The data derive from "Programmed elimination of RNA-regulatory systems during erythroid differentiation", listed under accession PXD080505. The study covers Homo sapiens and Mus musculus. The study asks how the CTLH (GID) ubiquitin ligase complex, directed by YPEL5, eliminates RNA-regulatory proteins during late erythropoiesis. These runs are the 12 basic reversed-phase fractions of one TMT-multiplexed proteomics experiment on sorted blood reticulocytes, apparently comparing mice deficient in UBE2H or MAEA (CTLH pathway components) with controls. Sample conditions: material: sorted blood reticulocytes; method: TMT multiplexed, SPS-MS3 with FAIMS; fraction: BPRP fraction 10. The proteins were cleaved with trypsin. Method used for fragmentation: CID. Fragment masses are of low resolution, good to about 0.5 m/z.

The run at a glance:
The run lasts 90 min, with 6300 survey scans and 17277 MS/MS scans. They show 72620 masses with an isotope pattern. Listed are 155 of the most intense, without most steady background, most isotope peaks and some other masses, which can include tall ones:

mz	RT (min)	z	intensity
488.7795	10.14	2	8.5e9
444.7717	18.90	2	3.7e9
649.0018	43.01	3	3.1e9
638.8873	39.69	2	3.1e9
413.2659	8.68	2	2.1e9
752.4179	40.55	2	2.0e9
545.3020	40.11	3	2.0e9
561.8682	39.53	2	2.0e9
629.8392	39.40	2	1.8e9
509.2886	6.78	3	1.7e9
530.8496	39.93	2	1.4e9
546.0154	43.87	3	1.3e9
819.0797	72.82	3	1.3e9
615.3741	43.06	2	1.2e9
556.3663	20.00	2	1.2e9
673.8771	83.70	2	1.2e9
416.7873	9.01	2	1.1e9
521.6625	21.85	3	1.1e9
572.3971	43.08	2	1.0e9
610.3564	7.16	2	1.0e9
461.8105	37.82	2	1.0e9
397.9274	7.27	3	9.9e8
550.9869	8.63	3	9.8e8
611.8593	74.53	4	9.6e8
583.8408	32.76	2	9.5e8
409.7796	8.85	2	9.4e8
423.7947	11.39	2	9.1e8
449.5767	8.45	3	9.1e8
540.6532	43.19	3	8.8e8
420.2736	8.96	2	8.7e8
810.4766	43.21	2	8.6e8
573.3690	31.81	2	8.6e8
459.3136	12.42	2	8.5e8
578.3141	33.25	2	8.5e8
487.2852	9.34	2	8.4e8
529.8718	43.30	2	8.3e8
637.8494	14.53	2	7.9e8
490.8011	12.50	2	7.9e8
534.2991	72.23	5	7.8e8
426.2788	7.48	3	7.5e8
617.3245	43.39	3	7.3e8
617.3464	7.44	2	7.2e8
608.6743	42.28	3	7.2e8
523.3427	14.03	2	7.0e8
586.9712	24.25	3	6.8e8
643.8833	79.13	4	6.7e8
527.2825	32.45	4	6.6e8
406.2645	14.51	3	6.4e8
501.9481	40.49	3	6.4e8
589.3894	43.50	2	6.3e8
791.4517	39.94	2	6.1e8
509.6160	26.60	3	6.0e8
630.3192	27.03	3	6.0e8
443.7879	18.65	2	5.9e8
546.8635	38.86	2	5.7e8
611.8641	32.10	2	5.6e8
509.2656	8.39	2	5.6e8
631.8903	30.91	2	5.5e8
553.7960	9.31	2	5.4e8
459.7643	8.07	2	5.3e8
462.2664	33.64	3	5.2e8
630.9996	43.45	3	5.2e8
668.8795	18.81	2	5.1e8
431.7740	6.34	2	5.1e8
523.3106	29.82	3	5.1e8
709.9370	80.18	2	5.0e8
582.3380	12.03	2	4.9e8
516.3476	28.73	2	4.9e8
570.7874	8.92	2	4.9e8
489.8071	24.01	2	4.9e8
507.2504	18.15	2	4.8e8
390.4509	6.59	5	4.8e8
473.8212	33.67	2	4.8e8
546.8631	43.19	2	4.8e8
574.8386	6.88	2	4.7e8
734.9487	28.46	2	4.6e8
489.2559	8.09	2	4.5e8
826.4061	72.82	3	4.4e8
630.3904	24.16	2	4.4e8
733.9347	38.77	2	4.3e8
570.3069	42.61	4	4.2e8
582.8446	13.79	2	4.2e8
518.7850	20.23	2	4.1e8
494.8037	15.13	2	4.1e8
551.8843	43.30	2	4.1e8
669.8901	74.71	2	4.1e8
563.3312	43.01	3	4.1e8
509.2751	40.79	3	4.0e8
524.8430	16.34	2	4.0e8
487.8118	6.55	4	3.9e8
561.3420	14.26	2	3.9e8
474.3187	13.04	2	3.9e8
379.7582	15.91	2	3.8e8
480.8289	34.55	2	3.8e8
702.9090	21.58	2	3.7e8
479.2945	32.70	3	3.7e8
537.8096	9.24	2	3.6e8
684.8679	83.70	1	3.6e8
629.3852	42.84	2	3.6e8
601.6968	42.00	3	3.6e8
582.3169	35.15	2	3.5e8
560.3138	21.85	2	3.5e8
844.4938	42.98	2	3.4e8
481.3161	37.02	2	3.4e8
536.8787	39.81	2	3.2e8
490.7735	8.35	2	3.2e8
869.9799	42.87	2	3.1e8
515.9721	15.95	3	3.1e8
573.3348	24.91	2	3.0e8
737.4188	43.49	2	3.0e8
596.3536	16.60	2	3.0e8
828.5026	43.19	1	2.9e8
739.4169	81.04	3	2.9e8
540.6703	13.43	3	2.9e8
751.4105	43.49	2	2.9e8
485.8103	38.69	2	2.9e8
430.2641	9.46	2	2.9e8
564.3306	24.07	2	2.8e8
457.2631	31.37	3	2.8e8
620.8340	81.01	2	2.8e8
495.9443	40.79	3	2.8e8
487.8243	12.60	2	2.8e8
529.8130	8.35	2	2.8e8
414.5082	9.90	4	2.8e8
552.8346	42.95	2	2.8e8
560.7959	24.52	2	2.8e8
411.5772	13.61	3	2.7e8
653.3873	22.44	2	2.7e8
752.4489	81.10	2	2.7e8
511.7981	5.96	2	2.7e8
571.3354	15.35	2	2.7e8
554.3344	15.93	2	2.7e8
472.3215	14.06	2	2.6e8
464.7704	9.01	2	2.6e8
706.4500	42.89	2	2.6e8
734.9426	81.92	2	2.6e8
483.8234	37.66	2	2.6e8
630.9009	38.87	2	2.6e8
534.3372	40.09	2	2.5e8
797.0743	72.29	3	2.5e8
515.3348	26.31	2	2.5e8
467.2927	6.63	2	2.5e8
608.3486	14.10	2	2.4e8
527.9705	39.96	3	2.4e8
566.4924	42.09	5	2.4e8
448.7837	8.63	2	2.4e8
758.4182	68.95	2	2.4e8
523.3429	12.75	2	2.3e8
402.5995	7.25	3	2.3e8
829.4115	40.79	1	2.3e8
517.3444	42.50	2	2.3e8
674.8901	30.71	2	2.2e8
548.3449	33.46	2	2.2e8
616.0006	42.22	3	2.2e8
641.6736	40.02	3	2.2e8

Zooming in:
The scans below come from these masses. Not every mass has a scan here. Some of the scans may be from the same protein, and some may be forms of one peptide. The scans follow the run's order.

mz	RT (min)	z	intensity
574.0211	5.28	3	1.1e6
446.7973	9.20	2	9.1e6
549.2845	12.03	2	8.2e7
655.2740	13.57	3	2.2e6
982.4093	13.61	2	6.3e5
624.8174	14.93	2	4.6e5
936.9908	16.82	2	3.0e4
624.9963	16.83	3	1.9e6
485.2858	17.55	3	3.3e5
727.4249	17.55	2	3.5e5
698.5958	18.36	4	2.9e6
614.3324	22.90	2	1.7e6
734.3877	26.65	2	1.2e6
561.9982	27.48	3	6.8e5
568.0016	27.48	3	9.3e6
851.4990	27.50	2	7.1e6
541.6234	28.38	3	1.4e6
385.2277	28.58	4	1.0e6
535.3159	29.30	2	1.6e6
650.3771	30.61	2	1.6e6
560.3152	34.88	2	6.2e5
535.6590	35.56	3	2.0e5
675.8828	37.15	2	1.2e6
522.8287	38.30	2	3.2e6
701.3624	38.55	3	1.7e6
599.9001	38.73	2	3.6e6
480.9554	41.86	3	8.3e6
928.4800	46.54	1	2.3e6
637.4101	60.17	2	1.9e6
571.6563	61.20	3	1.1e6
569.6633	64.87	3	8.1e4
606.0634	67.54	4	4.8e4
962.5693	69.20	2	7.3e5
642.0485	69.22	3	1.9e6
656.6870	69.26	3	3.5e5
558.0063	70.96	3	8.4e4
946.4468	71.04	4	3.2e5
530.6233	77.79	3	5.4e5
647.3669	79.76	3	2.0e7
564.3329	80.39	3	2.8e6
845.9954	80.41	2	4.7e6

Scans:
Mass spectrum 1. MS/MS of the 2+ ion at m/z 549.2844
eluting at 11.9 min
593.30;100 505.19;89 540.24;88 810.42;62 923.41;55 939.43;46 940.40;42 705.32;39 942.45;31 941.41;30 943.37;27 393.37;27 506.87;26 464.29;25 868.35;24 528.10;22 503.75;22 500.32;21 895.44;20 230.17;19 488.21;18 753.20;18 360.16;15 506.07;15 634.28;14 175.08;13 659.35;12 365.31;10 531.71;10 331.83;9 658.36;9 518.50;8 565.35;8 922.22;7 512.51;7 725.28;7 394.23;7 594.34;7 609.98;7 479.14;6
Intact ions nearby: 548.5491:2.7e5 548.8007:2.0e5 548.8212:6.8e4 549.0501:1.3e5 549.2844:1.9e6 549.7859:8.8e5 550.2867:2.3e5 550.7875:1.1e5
Shortlist:
1) [+229.1629]-YAEC[+57.0215]GLR: 99%
Annotation: b3 593.30 | y4 505.19 | p-H2O²⁺ 540.24 | b5 810.42 | b6 923.41 | y6 705.32 | b1 393.37 | b2 464.29 | a6 895.44 | y4-NH3 488.21 | b4 753.20 | y4 13C 506.07 | y5 634.28 | y1 175.08 | a1 365.31 | a3 565.35 | a4 725.28 | b1 13C 394.23 | b3 13C 594.34

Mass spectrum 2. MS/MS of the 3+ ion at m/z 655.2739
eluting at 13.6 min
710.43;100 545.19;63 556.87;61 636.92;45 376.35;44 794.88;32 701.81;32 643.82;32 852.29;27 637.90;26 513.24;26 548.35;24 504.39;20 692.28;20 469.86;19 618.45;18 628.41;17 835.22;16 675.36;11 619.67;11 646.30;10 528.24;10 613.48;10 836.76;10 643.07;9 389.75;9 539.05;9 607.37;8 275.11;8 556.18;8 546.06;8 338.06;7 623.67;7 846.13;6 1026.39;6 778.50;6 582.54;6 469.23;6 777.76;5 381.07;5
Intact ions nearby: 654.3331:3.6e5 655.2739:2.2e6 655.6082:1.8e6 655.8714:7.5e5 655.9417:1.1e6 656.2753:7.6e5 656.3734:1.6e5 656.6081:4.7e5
Shortlist:
1) NC[+57.0215]GNVFC[+57.0215]SSC[+57.0215]C[+57.0215]NQK[+229.1629]: 99%
Annotation: y9²⁺ 710.43 | b5 545.19 | y7²⁺ 556.87 | y8²⁺ 636.92 | y1 376.35 | b13²⁺ 794.88 | b7 852.29 | y6²⁺ 513.24 | y2 504.39 | b6 692.28 | y5²⁺ 469.86 | y3 618.45 | b6-NH3 675.36 | b5-NH3 528.24 | y4²⁺ 389.75 | b2 275.11 | b5 13C 546.06 | b9 1026.39 | y4 778.50

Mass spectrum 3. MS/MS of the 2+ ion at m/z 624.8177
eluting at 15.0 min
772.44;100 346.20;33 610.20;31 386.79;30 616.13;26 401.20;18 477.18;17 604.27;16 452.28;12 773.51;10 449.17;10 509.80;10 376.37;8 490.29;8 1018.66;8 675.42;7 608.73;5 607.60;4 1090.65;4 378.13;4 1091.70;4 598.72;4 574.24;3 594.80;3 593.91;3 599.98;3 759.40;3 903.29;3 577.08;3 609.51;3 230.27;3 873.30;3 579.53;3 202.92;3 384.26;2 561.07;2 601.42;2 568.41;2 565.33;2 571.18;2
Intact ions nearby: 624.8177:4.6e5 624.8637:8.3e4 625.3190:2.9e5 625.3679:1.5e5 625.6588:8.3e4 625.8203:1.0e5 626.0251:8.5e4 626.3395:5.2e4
Shortlist:
1) MVDMPANNK[+229.1629]: 99%
Annotation: y5 772.44 | b3 346.20 | y5²⁺ 386.79 | p-H2O²⁺ 616.13 | b4 477.18 | y3 604.27 | y6²⁺ 452.28 | y5 13C 773.51 | a4 449.17 | y7²⁺ 509.80 | y1 376.37 | y2 490.29 | y7 1018.66 | y4 675.42 | b5 574.24 | b7 759.40 | b8 873.30

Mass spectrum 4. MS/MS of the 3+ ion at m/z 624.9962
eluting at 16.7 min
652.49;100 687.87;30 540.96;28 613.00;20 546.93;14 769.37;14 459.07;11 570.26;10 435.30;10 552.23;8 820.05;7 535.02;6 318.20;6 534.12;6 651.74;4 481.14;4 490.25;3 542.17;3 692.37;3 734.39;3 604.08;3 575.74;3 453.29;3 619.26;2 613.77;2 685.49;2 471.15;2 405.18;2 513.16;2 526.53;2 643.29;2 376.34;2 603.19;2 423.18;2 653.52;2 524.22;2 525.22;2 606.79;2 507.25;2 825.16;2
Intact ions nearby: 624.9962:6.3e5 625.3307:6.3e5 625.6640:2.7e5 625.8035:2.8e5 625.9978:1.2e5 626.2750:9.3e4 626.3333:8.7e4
Shortlist:
1) FSTYAPDK[+229.1629]DENK[+229.1629]: 99%
Annotation: y7²⁺ 652.49 | y8²⁺ 687.87 | y9²⁺ 769.37 | y8³⁺ 459.07 | b5 or b8²⁺ 570.26 | y7³⁺ 435.30 | b5-H2O 552.23 | y10²⁺ 820.05 | b3-H2O 318.20 | b4-H2O 481.14 | y2 490.25 | b10²⁺ 692.37 | y4 734.39 | y6²⁺ 604.08

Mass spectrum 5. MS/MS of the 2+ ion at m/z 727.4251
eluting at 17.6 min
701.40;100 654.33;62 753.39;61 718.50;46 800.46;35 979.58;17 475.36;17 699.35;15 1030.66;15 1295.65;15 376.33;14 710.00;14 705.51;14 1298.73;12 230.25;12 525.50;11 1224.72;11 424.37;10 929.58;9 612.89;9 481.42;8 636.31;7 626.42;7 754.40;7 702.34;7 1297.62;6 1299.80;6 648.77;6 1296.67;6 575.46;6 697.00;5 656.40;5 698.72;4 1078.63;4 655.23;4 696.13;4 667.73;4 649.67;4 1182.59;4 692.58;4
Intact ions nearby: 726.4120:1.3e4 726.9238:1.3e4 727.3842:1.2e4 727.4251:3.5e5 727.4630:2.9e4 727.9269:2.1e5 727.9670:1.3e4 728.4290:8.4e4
Shortlist:
1) [+229.1629]-GHTEVPEVK[+229.1629]: 99%
Annotation: y4 701.40 | b4 654.33 | b5 753.39 | p-H2O²⁺ 718.50 | y5 800.46 | b7 979.58 | y2 475.36 | y7 1030.66 | y1 376.33 | b3 525.50 | b2 424.37 | y6 929.58 | b7-H2O²⁺ 481.42 | b4-H2O 636.31 | a4 626.42 | b5 13C 754.40 | y4 13C 702.34 | y8-H2O²⁺ 575.46 | b8 1078.63 | b4 13C 655.23

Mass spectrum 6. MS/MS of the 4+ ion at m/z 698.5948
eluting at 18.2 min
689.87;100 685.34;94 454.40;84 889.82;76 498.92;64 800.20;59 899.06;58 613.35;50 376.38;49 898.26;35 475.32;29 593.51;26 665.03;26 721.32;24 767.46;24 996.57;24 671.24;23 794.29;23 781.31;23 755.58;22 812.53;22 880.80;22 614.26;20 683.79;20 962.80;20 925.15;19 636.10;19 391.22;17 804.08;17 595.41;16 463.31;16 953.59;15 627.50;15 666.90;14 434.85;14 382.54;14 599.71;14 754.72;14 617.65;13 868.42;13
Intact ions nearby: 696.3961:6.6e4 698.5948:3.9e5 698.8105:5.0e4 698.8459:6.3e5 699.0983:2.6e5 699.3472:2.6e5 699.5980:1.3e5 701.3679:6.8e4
Shortlist:
1) [+229.1629]-APNTPASGANGDGSMSQ[-17.0265]TQSGSTVK[+229.1629]: 15%
2) [+229.1629]-APNTPASGANGDGSMSQTQ[-17.0265]SGSTVK[+229.1629]: 10%
3) [+229.1629]-APNTPASGAN[-17.0265]GDGSMSQTQSGSTVK[+229.1629]: 10%
4) something else: 65%
The doubt is over which residue is modified.
Annotation (best match): b9²⁺ 498.92 | b4 613.35 | y1 376.38 | y16²⁺ 898.26 | y2 475.32 | b9 996.57 | b6 781.31 | y13²⁺ 755.58 | b4 13C 614.26 | y14-H2O²⁺ 804.08 | b4-H2O 595.41 | y18-H2O²⁺ 953.59 | b7 868.42

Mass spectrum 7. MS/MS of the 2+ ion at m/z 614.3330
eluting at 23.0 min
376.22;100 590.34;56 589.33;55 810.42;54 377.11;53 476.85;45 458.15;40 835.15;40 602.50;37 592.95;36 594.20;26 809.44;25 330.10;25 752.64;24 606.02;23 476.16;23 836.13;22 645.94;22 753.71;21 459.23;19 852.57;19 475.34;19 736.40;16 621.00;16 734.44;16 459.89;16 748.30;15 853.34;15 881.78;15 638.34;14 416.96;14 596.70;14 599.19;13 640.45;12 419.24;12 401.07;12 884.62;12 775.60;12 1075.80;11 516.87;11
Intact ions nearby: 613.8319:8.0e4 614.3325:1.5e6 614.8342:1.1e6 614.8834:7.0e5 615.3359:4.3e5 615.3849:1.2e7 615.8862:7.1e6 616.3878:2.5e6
Shortlist:
1) EFAAGYNVK[+229.1629]: 99%
Annotation: y1 376.22 | y3 589.33 | b5-H2O 458.15 | y5 809.44 | b3-H2O 330.10 | b5 476.16 | y2 475.34 | y4-H2O 734.44 | b4 419.24 | b4-H2O 401.07

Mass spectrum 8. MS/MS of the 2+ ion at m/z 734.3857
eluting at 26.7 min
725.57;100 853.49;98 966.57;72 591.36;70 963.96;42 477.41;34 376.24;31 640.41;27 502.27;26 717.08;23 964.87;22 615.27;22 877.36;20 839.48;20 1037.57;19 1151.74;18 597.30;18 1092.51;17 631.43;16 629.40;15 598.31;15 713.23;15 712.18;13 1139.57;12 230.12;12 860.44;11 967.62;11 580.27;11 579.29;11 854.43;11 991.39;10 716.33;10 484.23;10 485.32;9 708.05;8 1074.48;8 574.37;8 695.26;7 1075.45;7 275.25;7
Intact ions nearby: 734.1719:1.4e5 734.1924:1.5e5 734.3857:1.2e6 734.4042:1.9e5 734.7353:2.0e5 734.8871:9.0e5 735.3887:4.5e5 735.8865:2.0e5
Shortlist:
1) TSQNALDFNTK[+229.1629]: 99%
Annotation: p-H2O²⁺ 725.57 | y5 853.49 | y6 966.57 | y3 591.36 | y2 477.41 | y1 376.24 | y9²⁺ 640.41 | b5 502.27 | b6 615.27 | b8 877.36 | y7 1037.57 | y8 1151.74 | b6-H2O 597.30 | b10 1092.51 | y9-H2O²⁺ 631.43 | b8-NH3 860.44 | y6 13C 967.62 | y5 13C 854.43 | b9 991.39 | b5-H2O 484.23 | b10-H2O 1074.48 | y3-NH3 574.37

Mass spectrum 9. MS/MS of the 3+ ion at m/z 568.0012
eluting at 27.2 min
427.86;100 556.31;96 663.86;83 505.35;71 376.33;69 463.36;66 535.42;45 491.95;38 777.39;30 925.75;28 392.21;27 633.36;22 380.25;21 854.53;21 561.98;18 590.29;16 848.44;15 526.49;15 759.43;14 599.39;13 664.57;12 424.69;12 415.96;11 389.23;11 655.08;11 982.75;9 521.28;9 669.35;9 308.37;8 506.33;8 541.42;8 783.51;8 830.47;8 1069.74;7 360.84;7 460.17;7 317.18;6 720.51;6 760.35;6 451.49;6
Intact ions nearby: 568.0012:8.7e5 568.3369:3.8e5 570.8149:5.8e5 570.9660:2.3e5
Shortlist:
1) [+229.1629]-VLVQNAAGSQEK[+229.1629]: 99%
Annotation: b6²⁺ 427.86 | b11²⁺ 663.86 | y2 505.35 | y1 376.33 | b7²⁺ 463.36 | b9²⁺ 535.42 | b8²⁺ 491.95 | y5 777.39 | b5²⁺ 392.21 | y3 633.36 | b6 854.53 | p-H2O³⁺ 561.98 | b10-H2O²⁺ 590.29 | y6 848.44 | b9-H2O²⁺ 526.49 | y5-H2O 759.43 | b10²⁺ 599.39 | y6²⁺ 424.69 | y6-H2O²⁺ 415.96 | y5²⁺ 389.23 | b11-H2O²⁺ 655.08 | b4 669.35 | y2 13C 506.33 | b3 541.42 | b5 783.51 | y6-H2O 830.47 | b9 1069.74 | y4²⁺ 360.84 | y7²⁺ 460.17 | y3²⁺ 317.18 | y4 720.51 | y5-H2O 13C 760.35 | y7-H2O²⁺ 451.49

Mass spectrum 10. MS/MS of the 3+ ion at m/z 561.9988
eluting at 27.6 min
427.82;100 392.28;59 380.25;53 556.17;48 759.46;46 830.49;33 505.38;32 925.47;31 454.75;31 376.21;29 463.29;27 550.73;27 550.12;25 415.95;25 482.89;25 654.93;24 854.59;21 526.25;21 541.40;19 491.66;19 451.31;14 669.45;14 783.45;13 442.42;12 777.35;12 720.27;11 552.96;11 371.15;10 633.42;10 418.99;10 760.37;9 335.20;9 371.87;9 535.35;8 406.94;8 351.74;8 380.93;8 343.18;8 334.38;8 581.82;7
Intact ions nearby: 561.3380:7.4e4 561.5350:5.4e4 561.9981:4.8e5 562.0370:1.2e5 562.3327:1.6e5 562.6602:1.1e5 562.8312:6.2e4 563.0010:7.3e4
Relative to scan 9, this peptide measures about 18.01 Da lighter. Shared peaks include scan 9's b5, b5²⁺, b6, b6²⁺, b7²⁺, y1, y2 and y3. Moved by the same mass, divided by the ion's charge: scan 9's b9²⁺ to 526.25, b11²⁺ to 654.93, y4²⁺ to 351.74, y5 to 759.46, y5²⁺ to 380.25.
Shortlist:
1) [+229.1629]-VLVQNAAGS[-18.0106]QEK[+229.1629]: 85%
2) something else: 15%
Annotation: b6²⁺ 427.82 | b5²⁺ 392.28 | y5²⁺ 380.25 | p-H2O³⁺ 556.17 | y5 759.46 | y6 830.49 | y2 505.38 | b7 925.47 | y1 376.21 | b7²⁺ 463.29 | y6²⁺ 415.95 | b8-H2O²⁺ 482.89 | b11²⁺ 654.93 | b6 854.59 | b9²⁺ 526.25 | b3 541.40 | y7²⁺ 451.31 | b4 669.45 | b5 783.45 | b2 or y7-H2O²⁺ 442.42 | y3 633.42 | b6-H2O²⁺ 418.99 | y5 13C 760.37 | y6-H2O²⁺ 406.94 | y4²⁺ 351.74

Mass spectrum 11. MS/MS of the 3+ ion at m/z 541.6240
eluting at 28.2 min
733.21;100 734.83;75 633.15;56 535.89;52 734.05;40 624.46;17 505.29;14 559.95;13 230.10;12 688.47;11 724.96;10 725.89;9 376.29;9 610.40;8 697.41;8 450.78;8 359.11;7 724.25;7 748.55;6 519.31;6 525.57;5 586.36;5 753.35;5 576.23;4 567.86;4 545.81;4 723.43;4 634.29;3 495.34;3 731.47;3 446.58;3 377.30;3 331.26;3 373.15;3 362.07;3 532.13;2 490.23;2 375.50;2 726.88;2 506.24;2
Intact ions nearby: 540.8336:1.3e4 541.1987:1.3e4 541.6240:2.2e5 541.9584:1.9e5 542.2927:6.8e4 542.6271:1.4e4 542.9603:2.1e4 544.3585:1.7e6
Shortlist: no reliable match

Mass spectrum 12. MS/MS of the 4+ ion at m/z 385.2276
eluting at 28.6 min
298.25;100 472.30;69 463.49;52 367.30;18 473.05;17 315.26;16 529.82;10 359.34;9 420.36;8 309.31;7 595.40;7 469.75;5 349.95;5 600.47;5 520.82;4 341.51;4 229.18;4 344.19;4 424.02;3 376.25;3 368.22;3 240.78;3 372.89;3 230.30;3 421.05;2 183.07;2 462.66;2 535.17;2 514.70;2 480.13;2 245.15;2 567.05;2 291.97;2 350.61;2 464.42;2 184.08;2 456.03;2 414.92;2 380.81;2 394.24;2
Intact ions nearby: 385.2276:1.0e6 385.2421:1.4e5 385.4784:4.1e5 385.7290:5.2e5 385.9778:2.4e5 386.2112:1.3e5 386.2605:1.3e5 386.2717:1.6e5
Shortlist:
1) [+229.1629]-HLDPFVHSK[+229.1629]: 99%
Annotation: b3²⁺ 298.25 | y6²⁺ 472.30 | y2 463.49 | b1 367.30 | y6³⁺ 315.26 | y7²⁺ 529.82 | y1-NH3 or b7³⁺ 359.34 | b5²⁺ 420.36 | b3 595.40 | y3 600.47 | y5²⁺ 424.02 | y1 376.25 | b1 13C 368.22 | y2 13C 464.42

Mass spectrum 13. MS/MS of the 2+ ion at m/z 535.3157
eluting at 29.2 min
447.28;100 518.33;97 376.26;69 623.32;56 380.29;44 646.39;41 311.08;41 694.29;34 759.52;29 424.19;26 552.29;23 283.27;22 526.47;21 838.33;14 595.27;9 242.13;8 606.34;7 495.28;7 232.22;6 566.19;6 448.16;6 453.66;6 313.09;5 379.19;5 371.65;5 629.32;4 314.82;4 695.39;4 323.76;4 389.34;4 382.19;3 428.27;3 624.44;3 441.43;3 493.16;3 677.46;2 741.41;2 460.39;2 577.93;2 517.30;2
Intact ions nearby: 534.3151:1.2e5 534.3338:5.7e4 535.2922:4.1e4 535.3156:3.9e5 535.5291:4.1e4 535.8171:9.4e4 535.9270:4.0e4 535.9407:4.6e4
Shortlist:
1) YFLQAAK[+229.1629]: 99%
Annotation: y2 447.28 | y3 518.33 | y1 376.26 | b5 623.32 | y5²⁺ 380.29 | y4 646.39 | b2 311.08 | b6 694.29 | y5 759.52 | b3 424.19 | b4 552.29 | a2 283.27 | p-H2O²⁺ 526.47 | a5 595.27 | b5-NH3 606.34 | y2 13C 448.16 | y4-NH3 629.32 | b6 13C 695.39 | y4²⁺ 323.76 | b5 13C 624.44

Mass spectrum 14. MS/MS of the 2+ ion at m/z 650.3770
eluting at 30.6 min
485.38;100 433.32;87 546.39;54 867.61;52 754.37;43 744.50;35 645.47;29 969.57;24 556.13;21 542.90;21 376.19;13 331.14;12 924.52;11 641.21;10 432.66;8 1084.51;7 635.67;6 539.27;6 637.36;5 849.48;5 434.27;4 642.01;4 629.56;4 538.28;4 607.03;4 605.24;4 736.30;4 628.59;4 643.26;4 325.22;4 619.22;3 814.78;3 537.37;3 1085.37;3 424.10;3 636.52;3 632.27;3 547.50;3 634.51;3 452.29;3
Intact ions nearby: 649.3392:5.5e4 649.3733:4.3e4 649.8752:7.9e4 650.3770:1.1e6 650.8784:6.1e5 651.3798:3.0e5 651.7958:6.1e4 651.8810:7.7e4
Shortlist:
1) SQDPGAVVLGK[+229.1629]: 99%
Annotation: y8²⁺ 485.38 | y2 433.32 | y3 546.39 | b9 867.61 | b8 754.37 | y5 744.50 | y4 645.47 | y8 969.57 | b6 556.13 | y9²⁺ 542.90 | y1 376.19 | b3 331.14 | b10 924.52 | p-H2O²⁺ 641.21 | b6-NH3 539.27 | b7-H2O 637.36 | b9-H2O 849.48 | y2 13C 434.27 | b6-H2O 538.28 | y10²⁺ 607.03 | b8-H2O 736.30 | y3 13C 547.50

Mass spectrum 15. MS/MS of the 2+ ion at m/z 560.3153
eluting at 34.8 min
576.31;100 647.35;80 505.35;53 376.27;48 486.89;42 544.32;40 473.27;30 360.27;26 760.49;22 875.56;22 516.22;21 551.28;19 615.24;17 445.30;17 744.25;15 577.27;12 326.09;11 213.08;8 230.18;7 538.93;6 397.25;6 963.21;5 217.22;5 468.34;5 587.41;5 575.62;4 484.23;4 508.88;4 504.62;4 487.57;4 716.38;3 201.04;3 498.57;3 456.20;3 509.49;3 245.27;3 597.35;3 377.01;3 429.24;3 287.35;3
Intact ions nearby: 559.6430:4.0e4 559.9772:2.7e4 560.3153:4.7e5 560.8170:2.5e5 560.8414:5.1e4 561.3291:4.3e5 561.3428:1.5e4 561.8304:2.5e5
Shortlist:
1) FPDLAAEK[+229.1629]: 99%
Annotation: y3 576.31 | y4 647.35 | y2 505.35 | y1 376.27 | y7²⁺ 486.89 | b5 544.32 | b4 473.27 | b3 360.27 | y5 760.49 | y6 875.56 | a5 516.22 | p-H2O²⁺ 551.28 | b6 615.24 | a4 445.30 | b7 744.25 | y3 13C 577.27 | a2 217.22 | a6 587.41 | a7 716.38 | b4-NH3 456.20 | b2 245.27 | b6-H2O 597.35 | y6-H2O²⁺ 429.24

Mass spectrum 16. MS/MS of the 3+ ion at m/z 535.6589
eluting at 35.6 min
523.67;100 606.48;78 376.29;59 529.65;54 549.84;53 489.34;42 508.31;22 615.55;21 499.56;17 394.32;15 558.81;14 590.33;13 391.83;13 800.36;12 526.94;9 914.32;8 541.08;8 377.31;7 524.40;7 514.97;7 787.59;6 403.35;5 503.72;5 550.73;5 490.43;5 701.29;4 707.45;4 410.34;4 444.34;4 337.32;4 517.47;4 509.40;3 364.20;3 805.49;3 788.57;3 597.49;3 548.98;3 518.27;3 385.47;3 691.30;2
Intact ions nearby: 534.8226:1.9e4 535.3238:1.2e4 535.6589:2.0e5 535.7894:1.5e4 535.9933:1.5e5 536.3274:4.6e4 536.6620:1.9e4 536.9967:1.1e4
Shortlist:
1) [+229.1629]-VSSPTVNTTLK[+229.1629]: 99%
Annotation: b10-H2O²⁺ 606.48 | y1 376.29 | p-H2O³⁺ 529.65 | b9-H2O²⁺ 549.84 | y2 489.34 | b8²⁺ 508.31 | b10²⁺ 615.55 | b8-H2O²⁺ 499.56 | y5-H2O²⁺ 394.32 | b9²⁺ 558.81 | y3 590.33 | b6-H2O²⁺ 391.83 | b6 800.36 | b7 914.32 | y1 13C 377.31 | y5²⁺ 403.35 | y2 13C 490.43 | b5 701.29 | y5 805.49 | y4 691.30

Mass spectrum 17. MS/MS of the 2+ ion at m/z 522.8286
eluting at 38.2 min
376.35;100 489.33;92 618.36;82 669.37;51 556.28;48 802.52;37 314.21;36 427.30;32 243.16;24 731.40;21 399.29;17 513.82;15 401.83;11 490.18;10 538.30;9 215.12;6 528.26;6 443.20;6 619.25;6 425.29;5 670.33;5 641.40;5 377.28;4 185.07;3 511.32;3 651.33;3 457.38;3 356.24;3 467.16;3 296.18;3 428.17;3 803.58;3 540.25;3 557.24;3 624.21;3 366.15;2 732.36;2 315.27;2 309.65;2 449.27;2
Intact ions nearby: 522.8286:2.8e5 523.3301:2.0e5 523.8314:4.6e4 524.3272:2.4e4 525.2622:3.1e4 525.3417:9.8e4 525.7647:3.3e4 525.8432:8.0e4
Shortlist:
1) LEALELK[+229.1629]: 99%
Annotation: y1 376.35 | y2 489.33 | y3 618.36 | b6 669.37 | b5 556.28 | y5 802.52 | b3 314.21 | b4 427.30 | b2 243.16 | y4 731.40 | a4 399.29 | p-H2O²⁺ 513.82 | y5²⁺ 401.83 | y2 13C 490.18 | b5-H2O 538.30 | a2 215.12 | a5 528.26 | y3 13C 619.25 | b6 13C 670.33 | a6 641.40 | y1 13C 377.28 | b6-H2O 651.33 | b3-H2O 296.18 | b4 13C 428.17 | y5 13C 803.58 | b5 13C 557.24 | y4 13C 732.36

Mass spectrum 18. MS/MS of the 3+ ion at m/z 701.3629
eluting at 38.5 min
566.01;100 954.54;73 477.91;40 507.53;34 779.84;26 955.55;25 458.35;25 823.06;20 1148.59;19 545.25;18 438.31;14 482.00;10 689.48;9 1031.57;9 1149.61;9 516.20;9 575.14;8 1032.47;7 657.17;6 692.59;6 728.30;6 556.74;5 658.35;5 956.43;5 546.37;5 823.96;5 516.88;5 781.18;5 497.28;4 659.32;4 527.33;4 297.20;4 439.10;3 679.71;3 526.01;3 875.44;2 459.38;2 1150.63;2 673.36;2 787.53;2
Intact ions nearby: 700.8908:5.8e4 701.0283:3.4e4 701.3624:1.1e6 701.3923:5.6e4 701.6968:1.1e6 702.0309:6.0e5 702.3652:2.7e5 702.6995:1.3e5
Shortlist:
1) [+229.1629]-ASNPEFSSVPAQISPEGR: 90%
Annotation: b9-H2O²⁺ 566.01 | y9 954.54 | y9²⁺ 477.91 | b13²⁺ 779.84 | y9 13C 955.55 | y4 458.35 | b14²⁺ 823.06 | b9 1148.59 | y5 545.25 | b6²⁺ 438.31 | b7²⁺ 482.00 | b8-H2O 1031.57 | b9 13C 1149.61 | b5 728.30 | y5 13C 546.37 | b6 875.44 | y4 13C 459.38

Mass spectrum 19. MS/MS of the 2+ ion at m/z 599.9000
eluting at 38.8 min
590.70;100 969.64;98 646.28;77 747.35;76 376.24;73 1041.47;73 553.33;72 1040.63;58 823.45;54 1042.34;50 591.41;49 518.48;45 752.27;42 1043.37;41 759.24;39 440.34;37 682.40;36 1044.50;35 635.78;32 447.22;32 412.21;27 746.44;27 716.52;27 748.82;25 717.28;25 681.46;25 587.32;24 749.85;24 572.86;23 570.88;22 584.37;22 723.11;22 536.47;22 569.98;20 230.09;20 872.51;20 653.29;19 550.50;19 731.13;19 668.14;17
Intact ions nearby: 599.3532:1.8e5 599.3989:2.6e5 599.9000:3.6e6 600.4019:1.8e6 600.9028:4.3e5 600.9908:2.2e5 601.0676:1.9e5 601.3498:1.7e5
Shortlist:
1) [+229.1629]-PLLQAAK[+229.1629]: 99%
Annotation: p-H2O²⁺ 590.70 | y4 646.28 | y1 376.24 | b3 553.33 | b6 823.45 | y3 518.48 | b5 752.27 | y5 759.24 | b2 440.34 | y2 447.22 | a2 412.21 | b4 681.46 | y6 872.51 | a4 653.29

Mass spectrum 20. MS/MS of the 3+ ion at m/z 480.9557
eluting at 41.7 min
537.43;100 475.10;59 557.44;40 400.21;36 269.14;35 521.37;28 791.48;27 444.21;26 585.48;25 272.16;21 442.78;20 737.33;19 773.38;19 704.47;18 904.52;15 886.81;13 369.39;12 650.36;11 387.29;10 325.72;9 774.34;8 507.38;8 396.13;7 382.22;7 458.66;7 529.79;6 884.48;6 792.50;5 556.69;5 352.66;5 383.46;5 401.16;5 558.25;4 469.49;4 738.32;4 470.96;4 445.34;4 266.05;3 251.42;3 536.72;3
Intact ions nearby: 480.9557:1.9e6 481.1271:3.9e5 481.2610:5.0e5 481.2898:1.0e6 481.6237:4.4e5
Shortlist:
1) [+229.1629]-TIIFSIHQPR: 99%
Annotation: y4 537.43 | p-H2O³⁺ 475.10 | b3 557.44 | y3 400.21 | y4²⁺ 269.14 | b7²⁺ 521.37 | b5 791.48 | b2 444.21 | b8²⁺ 585.48 | y2 272.16 | y7²⁺ 442.78 | y6 737.33 | b5-H2O 773.38 | b4 704.47 | b6 904.52 | y6²⁺ 369.39 | y5 650.36 | b5-H2O²⁺ 387.29 | y5²⁺ 325.72 | b5-H2O 13C 774.34 | y3-H2O 382.22 | y7 884.48 | b5 13C 792.50 | y3 13C 401.16 | b3 13C 558.25 | y6 13C 738.32 | b2 13C 445.34

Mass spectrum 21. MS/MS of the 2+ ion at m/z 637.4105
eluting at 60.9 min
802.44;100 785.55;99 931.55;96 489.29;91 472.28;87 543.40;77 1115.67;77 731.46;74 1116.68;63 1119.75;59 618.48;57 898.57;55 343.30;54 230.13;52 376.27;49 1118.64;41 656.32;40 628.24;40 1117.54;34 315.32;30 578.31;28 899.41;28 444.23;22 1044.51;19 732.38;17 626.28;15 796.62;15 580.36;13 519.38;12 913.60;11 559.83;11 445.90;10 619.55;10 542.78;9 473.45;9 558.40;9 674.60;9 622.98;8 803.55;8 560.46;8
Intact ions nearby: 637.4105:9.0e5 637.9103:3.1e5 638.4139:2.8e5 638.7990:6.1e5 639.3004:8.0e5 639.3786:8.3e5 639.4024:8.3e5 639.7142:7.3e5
Against scan 17, the neutral mass is about 229.16 Da heavier. Recurring here: that scan's y1, y2, y3, y4 and y5. Shifted by that mass: scan 17's b2 to 472.28, b3 to 543.40, b4 to 656.32, b5 to 785.55, b6 to 898.57.
Shortlist:
1) [+229.1629]-LEALELK[+229.1629]: 99%
Annotation: y5 802.44 | b5 785.55 | y6 931.55 | y2 489.29 | b2 472.28 | b3 543.40 | y4 731.46 | y3 618.48 | b6 898.57 | b1 343.30 | y1 376.27 | b4 656.32 | p-H2O²⁺ 628.24 | a1 315.32 | b6 13C 899.41 | a2 444.23 | y4 13C 732.38 | y6-H2O 913.60 | y3 13C 619.55 | b2 13C 473.45 | y5 13C 803.55

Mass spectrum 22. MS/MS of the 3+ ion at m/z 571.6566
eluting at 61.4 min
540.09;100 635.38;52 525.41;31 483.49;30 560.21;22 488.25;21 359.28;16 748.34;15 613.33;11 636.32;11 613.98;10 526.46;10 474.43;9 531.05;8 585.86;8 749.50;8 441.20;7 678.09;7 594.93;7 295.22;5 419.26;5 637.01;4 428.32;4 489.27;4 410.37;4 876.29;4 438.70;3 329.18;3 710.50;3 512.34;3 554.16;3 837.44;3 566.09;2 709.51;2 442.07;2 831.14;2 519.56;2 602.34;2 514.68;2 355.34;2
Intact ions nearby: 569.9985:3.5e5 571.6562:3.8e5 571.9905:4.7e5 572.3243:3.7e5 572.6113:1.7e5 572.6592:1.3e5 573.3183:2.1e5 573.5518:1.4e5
Shortlist:
1) [+229.1629]-VPVPSQQLFEPSR: 99%
Annotation: b8²⁺ 540.09 | y5 635.38 | b3 525.41 | b7²⁺ 483.49 | y4 488.25 | y3 359.28 | y6 748.34 | b9²⁺ 613.33 | y5 13C 636.32 | b3 13C 526.46 | b7-H2O²⁺ 474.43 | b8-H2O²⁺ 531.05 | y6 13C 749.50 | b10²⁺ 678.09 | y10²⁺ 594.93 | b6²⁺ 419.26 | y4 13C 489.27 | y7²⁺ 438.70 | b5 709.51

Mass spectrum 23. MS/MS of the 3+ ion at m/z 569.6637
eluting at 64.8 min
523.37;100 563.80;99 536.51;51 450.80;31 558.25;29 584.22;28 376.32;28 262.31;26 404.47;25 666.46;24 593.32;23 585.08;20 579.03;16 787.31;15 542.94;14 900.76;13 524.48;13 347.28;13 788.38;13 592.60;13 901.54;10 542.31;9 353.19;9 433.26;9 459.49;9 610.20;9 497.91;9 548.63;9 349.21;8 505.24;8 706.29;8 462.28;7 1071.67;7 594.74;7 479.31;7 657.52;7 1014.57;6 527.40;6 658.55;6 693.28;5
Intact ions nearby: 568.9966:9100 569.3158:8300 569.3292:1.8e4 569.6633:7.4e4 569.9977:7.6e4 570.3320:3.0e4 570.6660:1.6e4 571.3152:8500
Shortlist:
1) [+229.1629]-EILSDINGIM[+15.9949]K[+229.1629]: 99%
Annotation: y2 523.37 | p-H2O³⁺ 563.80 | b8²⁺ 536.51 | b6²⁺ 450.80 | y1 376.32 | y2²⁺ 262.31 | y5²⁺ 404.47 | b9²⁺ 593.32 | b5 787.31 | b6 900.76 | y2 13C 524.48 | y4²⁺ 347.28 | y2-H2O 505.24 | b8 1071.67 | b10-H2O²⁺ 657.52 | b7 1014.57 | b8-H2O²⁺ 527.40 | y4 693.28

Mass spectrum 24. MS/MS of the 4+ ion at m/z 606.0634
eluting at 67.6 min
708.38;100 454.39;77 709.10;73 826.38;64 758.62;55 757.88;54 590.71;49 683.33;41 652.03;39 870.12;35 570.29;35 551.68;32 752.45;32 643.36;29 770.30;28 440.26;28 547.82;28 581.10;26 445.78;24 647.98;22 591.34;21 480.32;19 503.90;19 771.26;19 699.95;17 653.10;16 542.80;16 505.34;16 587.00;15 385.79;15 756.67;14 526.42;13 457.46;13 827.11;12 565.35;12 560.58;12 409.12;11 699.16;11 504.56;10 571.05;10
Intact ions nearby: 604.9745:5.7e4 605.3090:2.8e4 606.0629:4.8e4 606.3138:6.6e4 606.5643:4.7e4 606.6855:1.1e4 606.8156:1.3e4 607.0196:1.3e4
Shortlist:
1) [+229.1629]-AVGLISHVLEQNQEGDAAYR + a sodium ion in place of a proton (+21.982 Da) (site open): 90%
Annotation: y12²⁺ 708.38 | b7²⁺ 454.39 | y14²⁺ 826.38 | y13²⁺ 757.88 | b5 683.33 | y6 or y11²⁺ 652.03 | y15²⁺ 870.12 | b4 570.29 | b6 770.30 | y4 480.32 | b8²⁺ 503.90 | y10²⁺ 587.00 | b9²⁺ 560.58 | y3 409.12

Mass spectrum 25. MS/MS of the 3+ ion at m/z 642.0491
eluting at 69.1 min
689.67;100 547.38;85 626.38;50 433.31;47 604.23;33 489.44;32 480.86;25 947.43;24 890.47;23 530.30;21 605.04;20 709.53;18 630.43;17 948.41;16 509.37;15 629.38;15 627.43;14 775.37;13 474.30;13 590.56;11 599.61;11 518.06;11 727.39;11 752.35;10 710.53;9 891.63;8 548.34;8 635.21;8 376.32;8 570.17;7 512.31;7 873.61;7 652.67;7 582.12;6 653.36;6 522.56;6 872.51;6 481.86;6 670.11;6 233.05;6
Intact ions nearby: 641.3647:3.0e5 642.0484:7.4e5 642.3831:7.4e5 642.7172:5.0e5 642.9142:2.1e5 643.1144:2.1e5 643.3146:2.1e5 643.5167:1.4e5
Shortlist:
1) [+229.1629]-AVLITYGPYAVNGK[+229.1629]: 99%
Annotation: b11²⁺ 689.67 | y3 547.38 | b4 626.38 | y2 433.31 | b9²⁺ 604.23 | y7²⁺ 489.44 | b7 947.43 | b6 890.47 | y3-NH3 530.30 | b5-H2O 709.53 | b7 13C 948.41 | y4-NH3 629.38 | b4 13C 627.43 | b13²⁺ 775.37 | b7²⁺ 474.30 | y9²⁺ 599.61 | y8²⁺ 518.06 | b5 727.39 | b5-H2O 13C 710.53 | b6 13C 891.63 | y3 13C 548.34 | y1 376.32 | b6-H2O 872.51

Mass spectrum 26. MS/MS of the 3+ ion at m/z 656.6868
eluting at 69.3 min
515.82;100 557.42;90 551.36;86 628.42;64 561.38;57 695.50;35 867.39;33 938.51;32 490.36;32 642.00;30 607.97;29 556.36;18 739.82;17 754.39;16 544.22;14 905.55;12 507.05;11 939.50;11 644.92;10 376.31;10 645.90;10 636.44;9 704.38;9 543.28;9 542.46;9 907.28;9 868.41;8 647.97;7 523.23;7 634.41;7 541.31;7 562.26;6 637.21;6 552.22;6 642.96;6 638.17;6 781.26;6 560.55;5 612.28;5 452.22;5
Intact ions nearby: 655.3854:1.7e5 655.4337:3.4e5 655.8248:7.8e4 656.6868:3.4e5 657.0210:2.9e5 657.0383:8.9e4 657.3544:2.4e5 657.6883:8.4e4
Shortlist:
1) FMQTFVLAPEGSVANK[+229.1629]: 90%
Annotation: y8²⁺ 515.82 | y9²⁺ 551.36 | y3 561.38 | b13-H2O²⁺ 695.50 | b7 867.39 | b8 938.51 | y2 490.36 | y10²⁺ 607.97 | b14²⁺ 739.82 | b6 754.39 | y8-H2O²⁺ 507.05 | b8 13C 939.50 | y1 376.31 | b13²⁺ 704.38 | y3-H2O or y9-NH3²⁺ 543.28 | y9-H2O²⁺ 542.46 | b7 13C 868.41 | y3 13C 562.26

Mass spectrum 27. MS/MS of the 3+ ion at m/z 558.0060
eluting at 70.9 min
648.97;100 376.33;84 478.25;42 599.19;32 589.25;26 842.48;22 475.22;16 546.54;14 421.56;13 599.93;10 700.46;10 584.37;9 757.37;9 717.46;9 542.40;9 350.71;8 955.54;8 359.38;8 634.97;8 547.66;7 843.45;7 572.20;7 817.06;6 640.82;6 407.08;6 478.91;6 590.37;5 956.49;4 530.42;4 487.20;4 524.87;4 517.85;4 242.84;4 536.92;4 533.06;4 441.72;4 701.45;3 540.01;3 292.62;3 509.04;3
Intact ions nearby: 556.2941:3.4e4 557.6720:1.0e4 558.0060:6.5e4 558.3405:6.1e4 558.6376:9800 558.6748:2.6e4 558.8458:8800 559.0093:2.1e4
Shortlist:
1) [+229.1629]-QLIEELQNVK[+229.1629]: 99%
Annotation: b9²⁺ 648.97 | y1 376.33 | b6²⁺ 478.25 | b8²⁺ 599.19 | y3 589.25 | b5 842.48 | y2 475.22 | b5²⁺ 421.56 | y4-NH3 700.46 | b3 584.37 | y4 717.46 | b7²⁺ 542.40 | b6 955.54 | y4²⁺ 359.38 | b5 13C 843.45 | b6 13C 956.49 | y4-NH3 13C 701.45

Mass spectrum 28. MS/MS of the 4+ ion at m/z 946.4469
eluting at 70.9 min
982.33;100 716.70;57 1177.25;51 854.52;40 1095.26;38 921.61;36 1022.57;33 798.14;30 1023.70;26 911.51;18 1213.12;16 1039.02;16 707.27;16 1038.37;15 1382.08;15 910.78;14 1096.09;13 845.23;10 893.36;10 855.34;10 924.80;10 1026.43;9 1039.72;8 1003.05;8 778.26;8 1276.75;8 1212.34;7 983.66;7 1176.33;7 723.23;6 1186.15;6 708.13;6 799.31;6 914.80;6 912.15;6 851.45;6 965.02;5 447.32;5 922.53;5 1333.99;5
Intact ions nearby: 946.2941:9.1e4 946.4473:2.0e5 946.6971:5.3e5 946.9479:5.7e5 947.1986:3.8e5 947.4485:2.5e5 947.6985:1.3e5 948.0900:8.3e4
Shortlist:
1) [+229.1629]-NSEYVAEPIQAYIIPSGDAHQSEYIAPC[+57.0215]DC[+57.0215]R: 90%
Annotation: y17²⁺ 982.33 | b11²⁺ 716.70 | b13²⁺ 854.52 | y19²⁺ 1095.26 | b7 1022.57 | b12²⁺ 798.14 | b7 13C 1023.70 | y5 707.27 | y18²⁺ 1038.37 | b6 893.36 | y16-H2O²⁺ or y16-NH3²⁺ 924.80 | b16²⁺ 1003.05 | y6 778.26 | y21²⁺ 1212.34 | y20²⁺ 1176.33 | b4 723.23 | y5 13C 708.13 | b6²⁺ 447.32

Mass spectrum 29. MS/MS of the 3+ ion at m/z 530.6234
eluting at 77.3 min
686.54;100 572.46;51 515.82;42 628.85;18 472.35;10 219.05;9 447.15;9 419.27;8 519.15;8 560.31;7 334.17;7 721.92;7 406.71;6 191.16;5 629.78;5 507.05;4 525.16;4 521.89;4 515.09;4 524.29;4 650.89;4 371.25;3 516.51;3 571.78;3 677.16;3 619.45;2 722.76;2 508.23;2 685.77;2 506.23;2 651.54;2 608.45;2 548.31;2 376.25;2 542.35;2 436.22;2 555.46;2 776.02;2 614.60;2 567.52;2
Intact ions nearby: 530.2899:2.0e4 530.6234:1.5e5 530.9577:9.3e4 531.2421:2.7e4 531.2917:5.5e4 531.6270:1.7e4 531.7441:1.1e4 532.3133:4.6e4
Shortlist:
1) FADILSMADHLK[+229.1629]: 99%
Annotation: y10²⁺ 686.54 | y8²⁺ 572.46 | y7²⁺ 515.82 | y9²⁺ 628.85 | y6²⁺ or y2-NH3 472.35 | b2 219.05 | b4 447.15 | a4 419.27 | b5 560.31 | b3 334.17 | y11²⁺ 721.92 | a2 191.16 | y4²⁺ 371.25 | y1 376.25

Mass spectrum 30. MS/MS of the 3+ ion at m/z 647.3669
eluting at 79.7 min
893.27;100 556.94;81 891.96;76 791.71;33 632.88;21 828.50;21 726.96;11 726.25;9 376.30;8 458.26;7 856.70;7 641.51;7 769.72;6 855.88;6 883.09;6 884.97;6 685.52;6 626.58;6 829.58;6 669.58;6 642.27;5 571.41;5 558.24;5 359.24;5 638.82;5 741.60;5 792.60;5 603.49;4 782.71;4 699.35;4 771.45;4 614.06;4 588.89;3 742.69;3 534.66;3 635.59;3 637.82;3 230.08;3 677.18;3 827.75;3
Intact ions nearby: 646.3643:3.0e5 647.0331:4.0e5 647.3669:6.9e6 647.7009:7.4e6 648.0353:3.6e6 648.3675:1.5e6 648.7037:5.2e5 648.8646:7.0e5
Shortlist: unknown

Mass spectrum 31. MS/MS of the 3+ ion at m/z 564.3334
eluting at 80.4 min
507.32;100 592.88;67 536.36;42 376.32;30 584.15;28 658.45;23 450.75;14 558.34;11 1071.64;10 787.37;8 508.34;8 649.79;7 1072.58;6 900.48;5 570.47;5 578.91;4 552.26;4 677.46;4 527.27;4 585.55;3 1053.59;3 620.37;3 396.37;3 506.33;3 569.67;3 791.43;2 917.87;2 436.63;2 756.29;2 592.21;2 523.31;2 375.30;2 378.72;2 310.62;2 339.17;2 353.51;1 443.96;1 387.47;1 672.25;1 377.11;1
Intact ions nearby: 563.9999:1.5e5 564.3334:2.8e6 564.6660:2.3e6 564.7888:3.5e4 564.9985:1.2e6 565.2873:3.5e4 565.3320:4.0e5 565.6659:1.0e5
Relative to scan 23, the neutral mass is about 15.99 Da lighter. Shared peaks include scan 23's b5, b6, b6²⁺, b8, b8²⁺, b9²⁺ and y1. Shifted by that mass, divided by the ion's charge: scan 23's y2 to 507.32, y4 to 677.46, y5²⁺ to 396.37.
Shortlist:
1) [+229.1629]-EILSDINGIMK[+229.1629]: 99%
Annotation: y2 507.32 | b9²⁺ 592.88 | b8²⁺ 536.36 | y1 376.32 | b9-H2O²⁺ 584.15 | b6²⁺ 450.75 | p-H2O³⁺ 558.34 | b8 1071.64 | b5 787.37 | y2 13C 508.34 | b8 13C 1072.58 | b6 900.48 | y4 677.46 | b8-H2O²⁺ 527.27 | b8-H2O 1053.59 | y3 620.37 | y5²⁺ 396.37 | y5 791.43

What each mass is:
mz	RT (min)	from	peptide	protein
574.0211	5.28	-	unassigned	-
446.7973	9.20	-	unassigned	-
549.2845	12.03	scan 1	[+229.1629]-YAEC[+57.0215]GLR	Gpx4
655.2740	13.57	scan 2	NC[+57.0215]GNVFC[+57.0215]SSC[+57.0215]C[+57.0215]NQK[+229.1629]	Mtmr3
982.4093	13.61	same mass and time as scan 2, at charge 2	NC[+57.0215]GNVFC[+57.0215]SSC[+57.0215]C[+57.0215]NQK[+229.1629]	Mtmr3
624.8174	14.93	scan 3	MVDMPANNK[+229.1629]	Mettl26
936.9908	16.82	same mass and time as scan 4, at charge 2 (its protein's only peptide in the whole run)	FSTYAPDK[+229.1629]DENK[+229.1629]	Zc3h15 (rests on one peptide)
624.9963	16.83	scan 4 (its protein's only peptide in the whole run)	FSTYAPDK[+229.1629]DENK[+229.1629]	Zc3h15 (rests on one peptide)
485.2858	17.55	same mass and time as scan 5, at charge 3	[+229.1629]-GHTEVPEVK[+229.1629]	Mtmr3
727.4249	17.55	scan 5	[+229.1629]-GHTEVPEVK[+229.1629]	Mtmr3
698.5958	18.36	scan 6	[+229.1629]-APNTPASGANGDGSMSQ[-17.0265]TQSGSTVK[+229.1629] (only a guess)	Protease 1 (P15636) of Achromobacter lyticus, a contaminant, if the peptide is right
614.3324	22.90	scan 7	EFAAGYNVK[+229.1629]	Gpx4
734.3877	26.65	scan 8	TSQNALDFNTK[+229.1629]	Atp8a1
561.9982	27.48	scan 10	[+229.1629]-VLVQNAAGS[-18.0106]QEK[+229.1629]	Tln1
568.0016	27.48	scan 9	[+229.1629]-VLVQNAAGSQEK[+229.1629]	Tln1
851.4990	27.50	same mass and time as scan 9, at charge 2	[+229.1629]-VLVQNAAGSQEK[+229.1629]	Tln1
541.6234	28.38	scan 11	unassigned	-
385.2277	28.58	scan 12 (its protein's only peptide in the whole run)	[+229.1629]-HLDPFVHSK[+229.1629]	Pikfyve (rests on one peptide)
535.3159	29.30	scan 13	YFLQAAK[+229.1629]	Xpnpep1
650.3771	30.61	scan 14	SQDPGAVVLGK[+229.1629]	Atp8a1
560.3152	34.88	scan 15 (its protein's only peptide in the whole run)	FPDLAAEK[+229.1629]	Ccdc25 (rests on one peptide)
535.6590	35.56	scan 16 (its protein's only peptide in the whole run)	[+229.1629]-VSSPTVNTTLK[+229.1629]	Klc4 (rests on one peptide)
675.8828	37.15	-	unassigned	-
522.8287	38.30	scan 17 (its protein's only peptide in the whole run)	LEALELK[+229.1629]	Gsto1 (or a close relative) (rests on one peptide)
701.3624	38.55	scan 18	[+229.1629]-ASNPEFSSVPAQISPEGR	Tln1
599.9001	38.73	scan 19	[+229.1629]-PLLQAAK[+229.1629]	Tln1 (or a close relative)
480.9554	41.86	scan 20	[+229.1629]-TIIFSIHQPR	Abcg2
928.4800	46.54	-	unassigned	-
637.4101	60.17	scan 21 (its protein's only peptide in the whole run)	[+229.1629]-LEALELK[+229.1629]	Gsto1 (or a close relative) (rests on one peptide)
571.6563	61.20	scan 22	[+229.1629]-VPVPSQQLFEPSR	Mtmr3
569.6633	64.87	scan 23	[+229.1629]-EILSDINGIM[+15.9949]K[+229.1629]	Abcg2
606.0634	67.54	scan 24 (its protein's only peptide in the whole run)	[+229.1629]-AVGLISHVLEQNQEGDAAYR with a sodium ion in place of a proton (+21.982 Da) (unlocalised)	Auh (rests on one peptide)
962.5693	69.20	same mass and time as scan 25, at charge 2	[+229.1629]-AVLITYGPYAVNGK[+229.1629]	Mettl26
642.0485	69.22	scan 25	[+229.1629]-AVLITYGPYAVNGK[+229.1629]	Mettl26
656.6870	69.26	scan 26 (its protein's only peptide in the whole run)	FMQTFVLAPEGSVANK[+229.1629]	G3bp1 (rests on one peptide)
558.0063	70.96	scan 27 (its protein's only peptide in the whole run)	[+229.1629]-QLIEELQNVK[+229.1629]	Stxbp4 (rests on one peptide)
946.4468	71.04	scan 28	[+229.1629]-NSEYVAEPIQAYIIPSGDAHQSEYIAPC[+57.0215]DC[+57.0215]R	Xpnpep1
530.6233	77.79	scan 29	FADILSMADHLK[+229.1629]	Fbxo30
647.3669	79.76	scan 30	unassigned	-
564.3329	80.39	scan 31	[+229.1629]-EILSDINGIMK[+229.1629]	Abcg2
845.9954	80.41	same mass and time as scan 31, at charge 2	[+229.1629]-EILSDINGIMK[+229.1629]	Abcg2

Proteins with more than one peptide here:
- Scans 1 and 7: 2 peptides of Phospholipid hydroperoxide glutathione peroxidase GPX4 (Gpx4, O70325). These scans cover residues 90-96 and 118-126 of its 197 residues.
- Scans 2, 5 and 22: 3 peptides of Phosphatidylinositol-3,5-bisphosphate 3-phosphatase MTMR3 (Mtmr3, Q8K296). These scans cover residues 710-718 and 1141-1167 of its 1196 residues.
- Scans 3 and 25: 2 peptides of Methyltransferase-like 26 (Mettl26, Q9DCS2). These scans cover residues 134-147 and 189-197 of its 204 residues.
- Scans 8 and 14: 2 peptides of Phospholipid-transporting ATPase IA (Atp8a1, P70704). These scans cover residues 929-939 and 1091-1101 of its 1164 residues.
- Scans 9, 10, 18 and 19: 3 peptides of Talin-1 (Tln1, P26039). These scans cover residues 607-613, 1576-1593 and 2032-2043 of its 2541 residues. 1 of the peptides could also come from a close relative.
- Scans 13 and 28: 2 peptides of Xaa-Pro aminopeptidase 1 (Xpnpep1, Q6P1B1). These scans cover residues 19-49 and 78-84 of its 623 residues.
- Scans 20, 23 and 31: 2 peptides of Broad substrate specificity ATP-binding cassette transporter ABCG2 (Abcg2, Q7TMS5). These scans cover residues 61-71 and 236-245 of its 657 residues.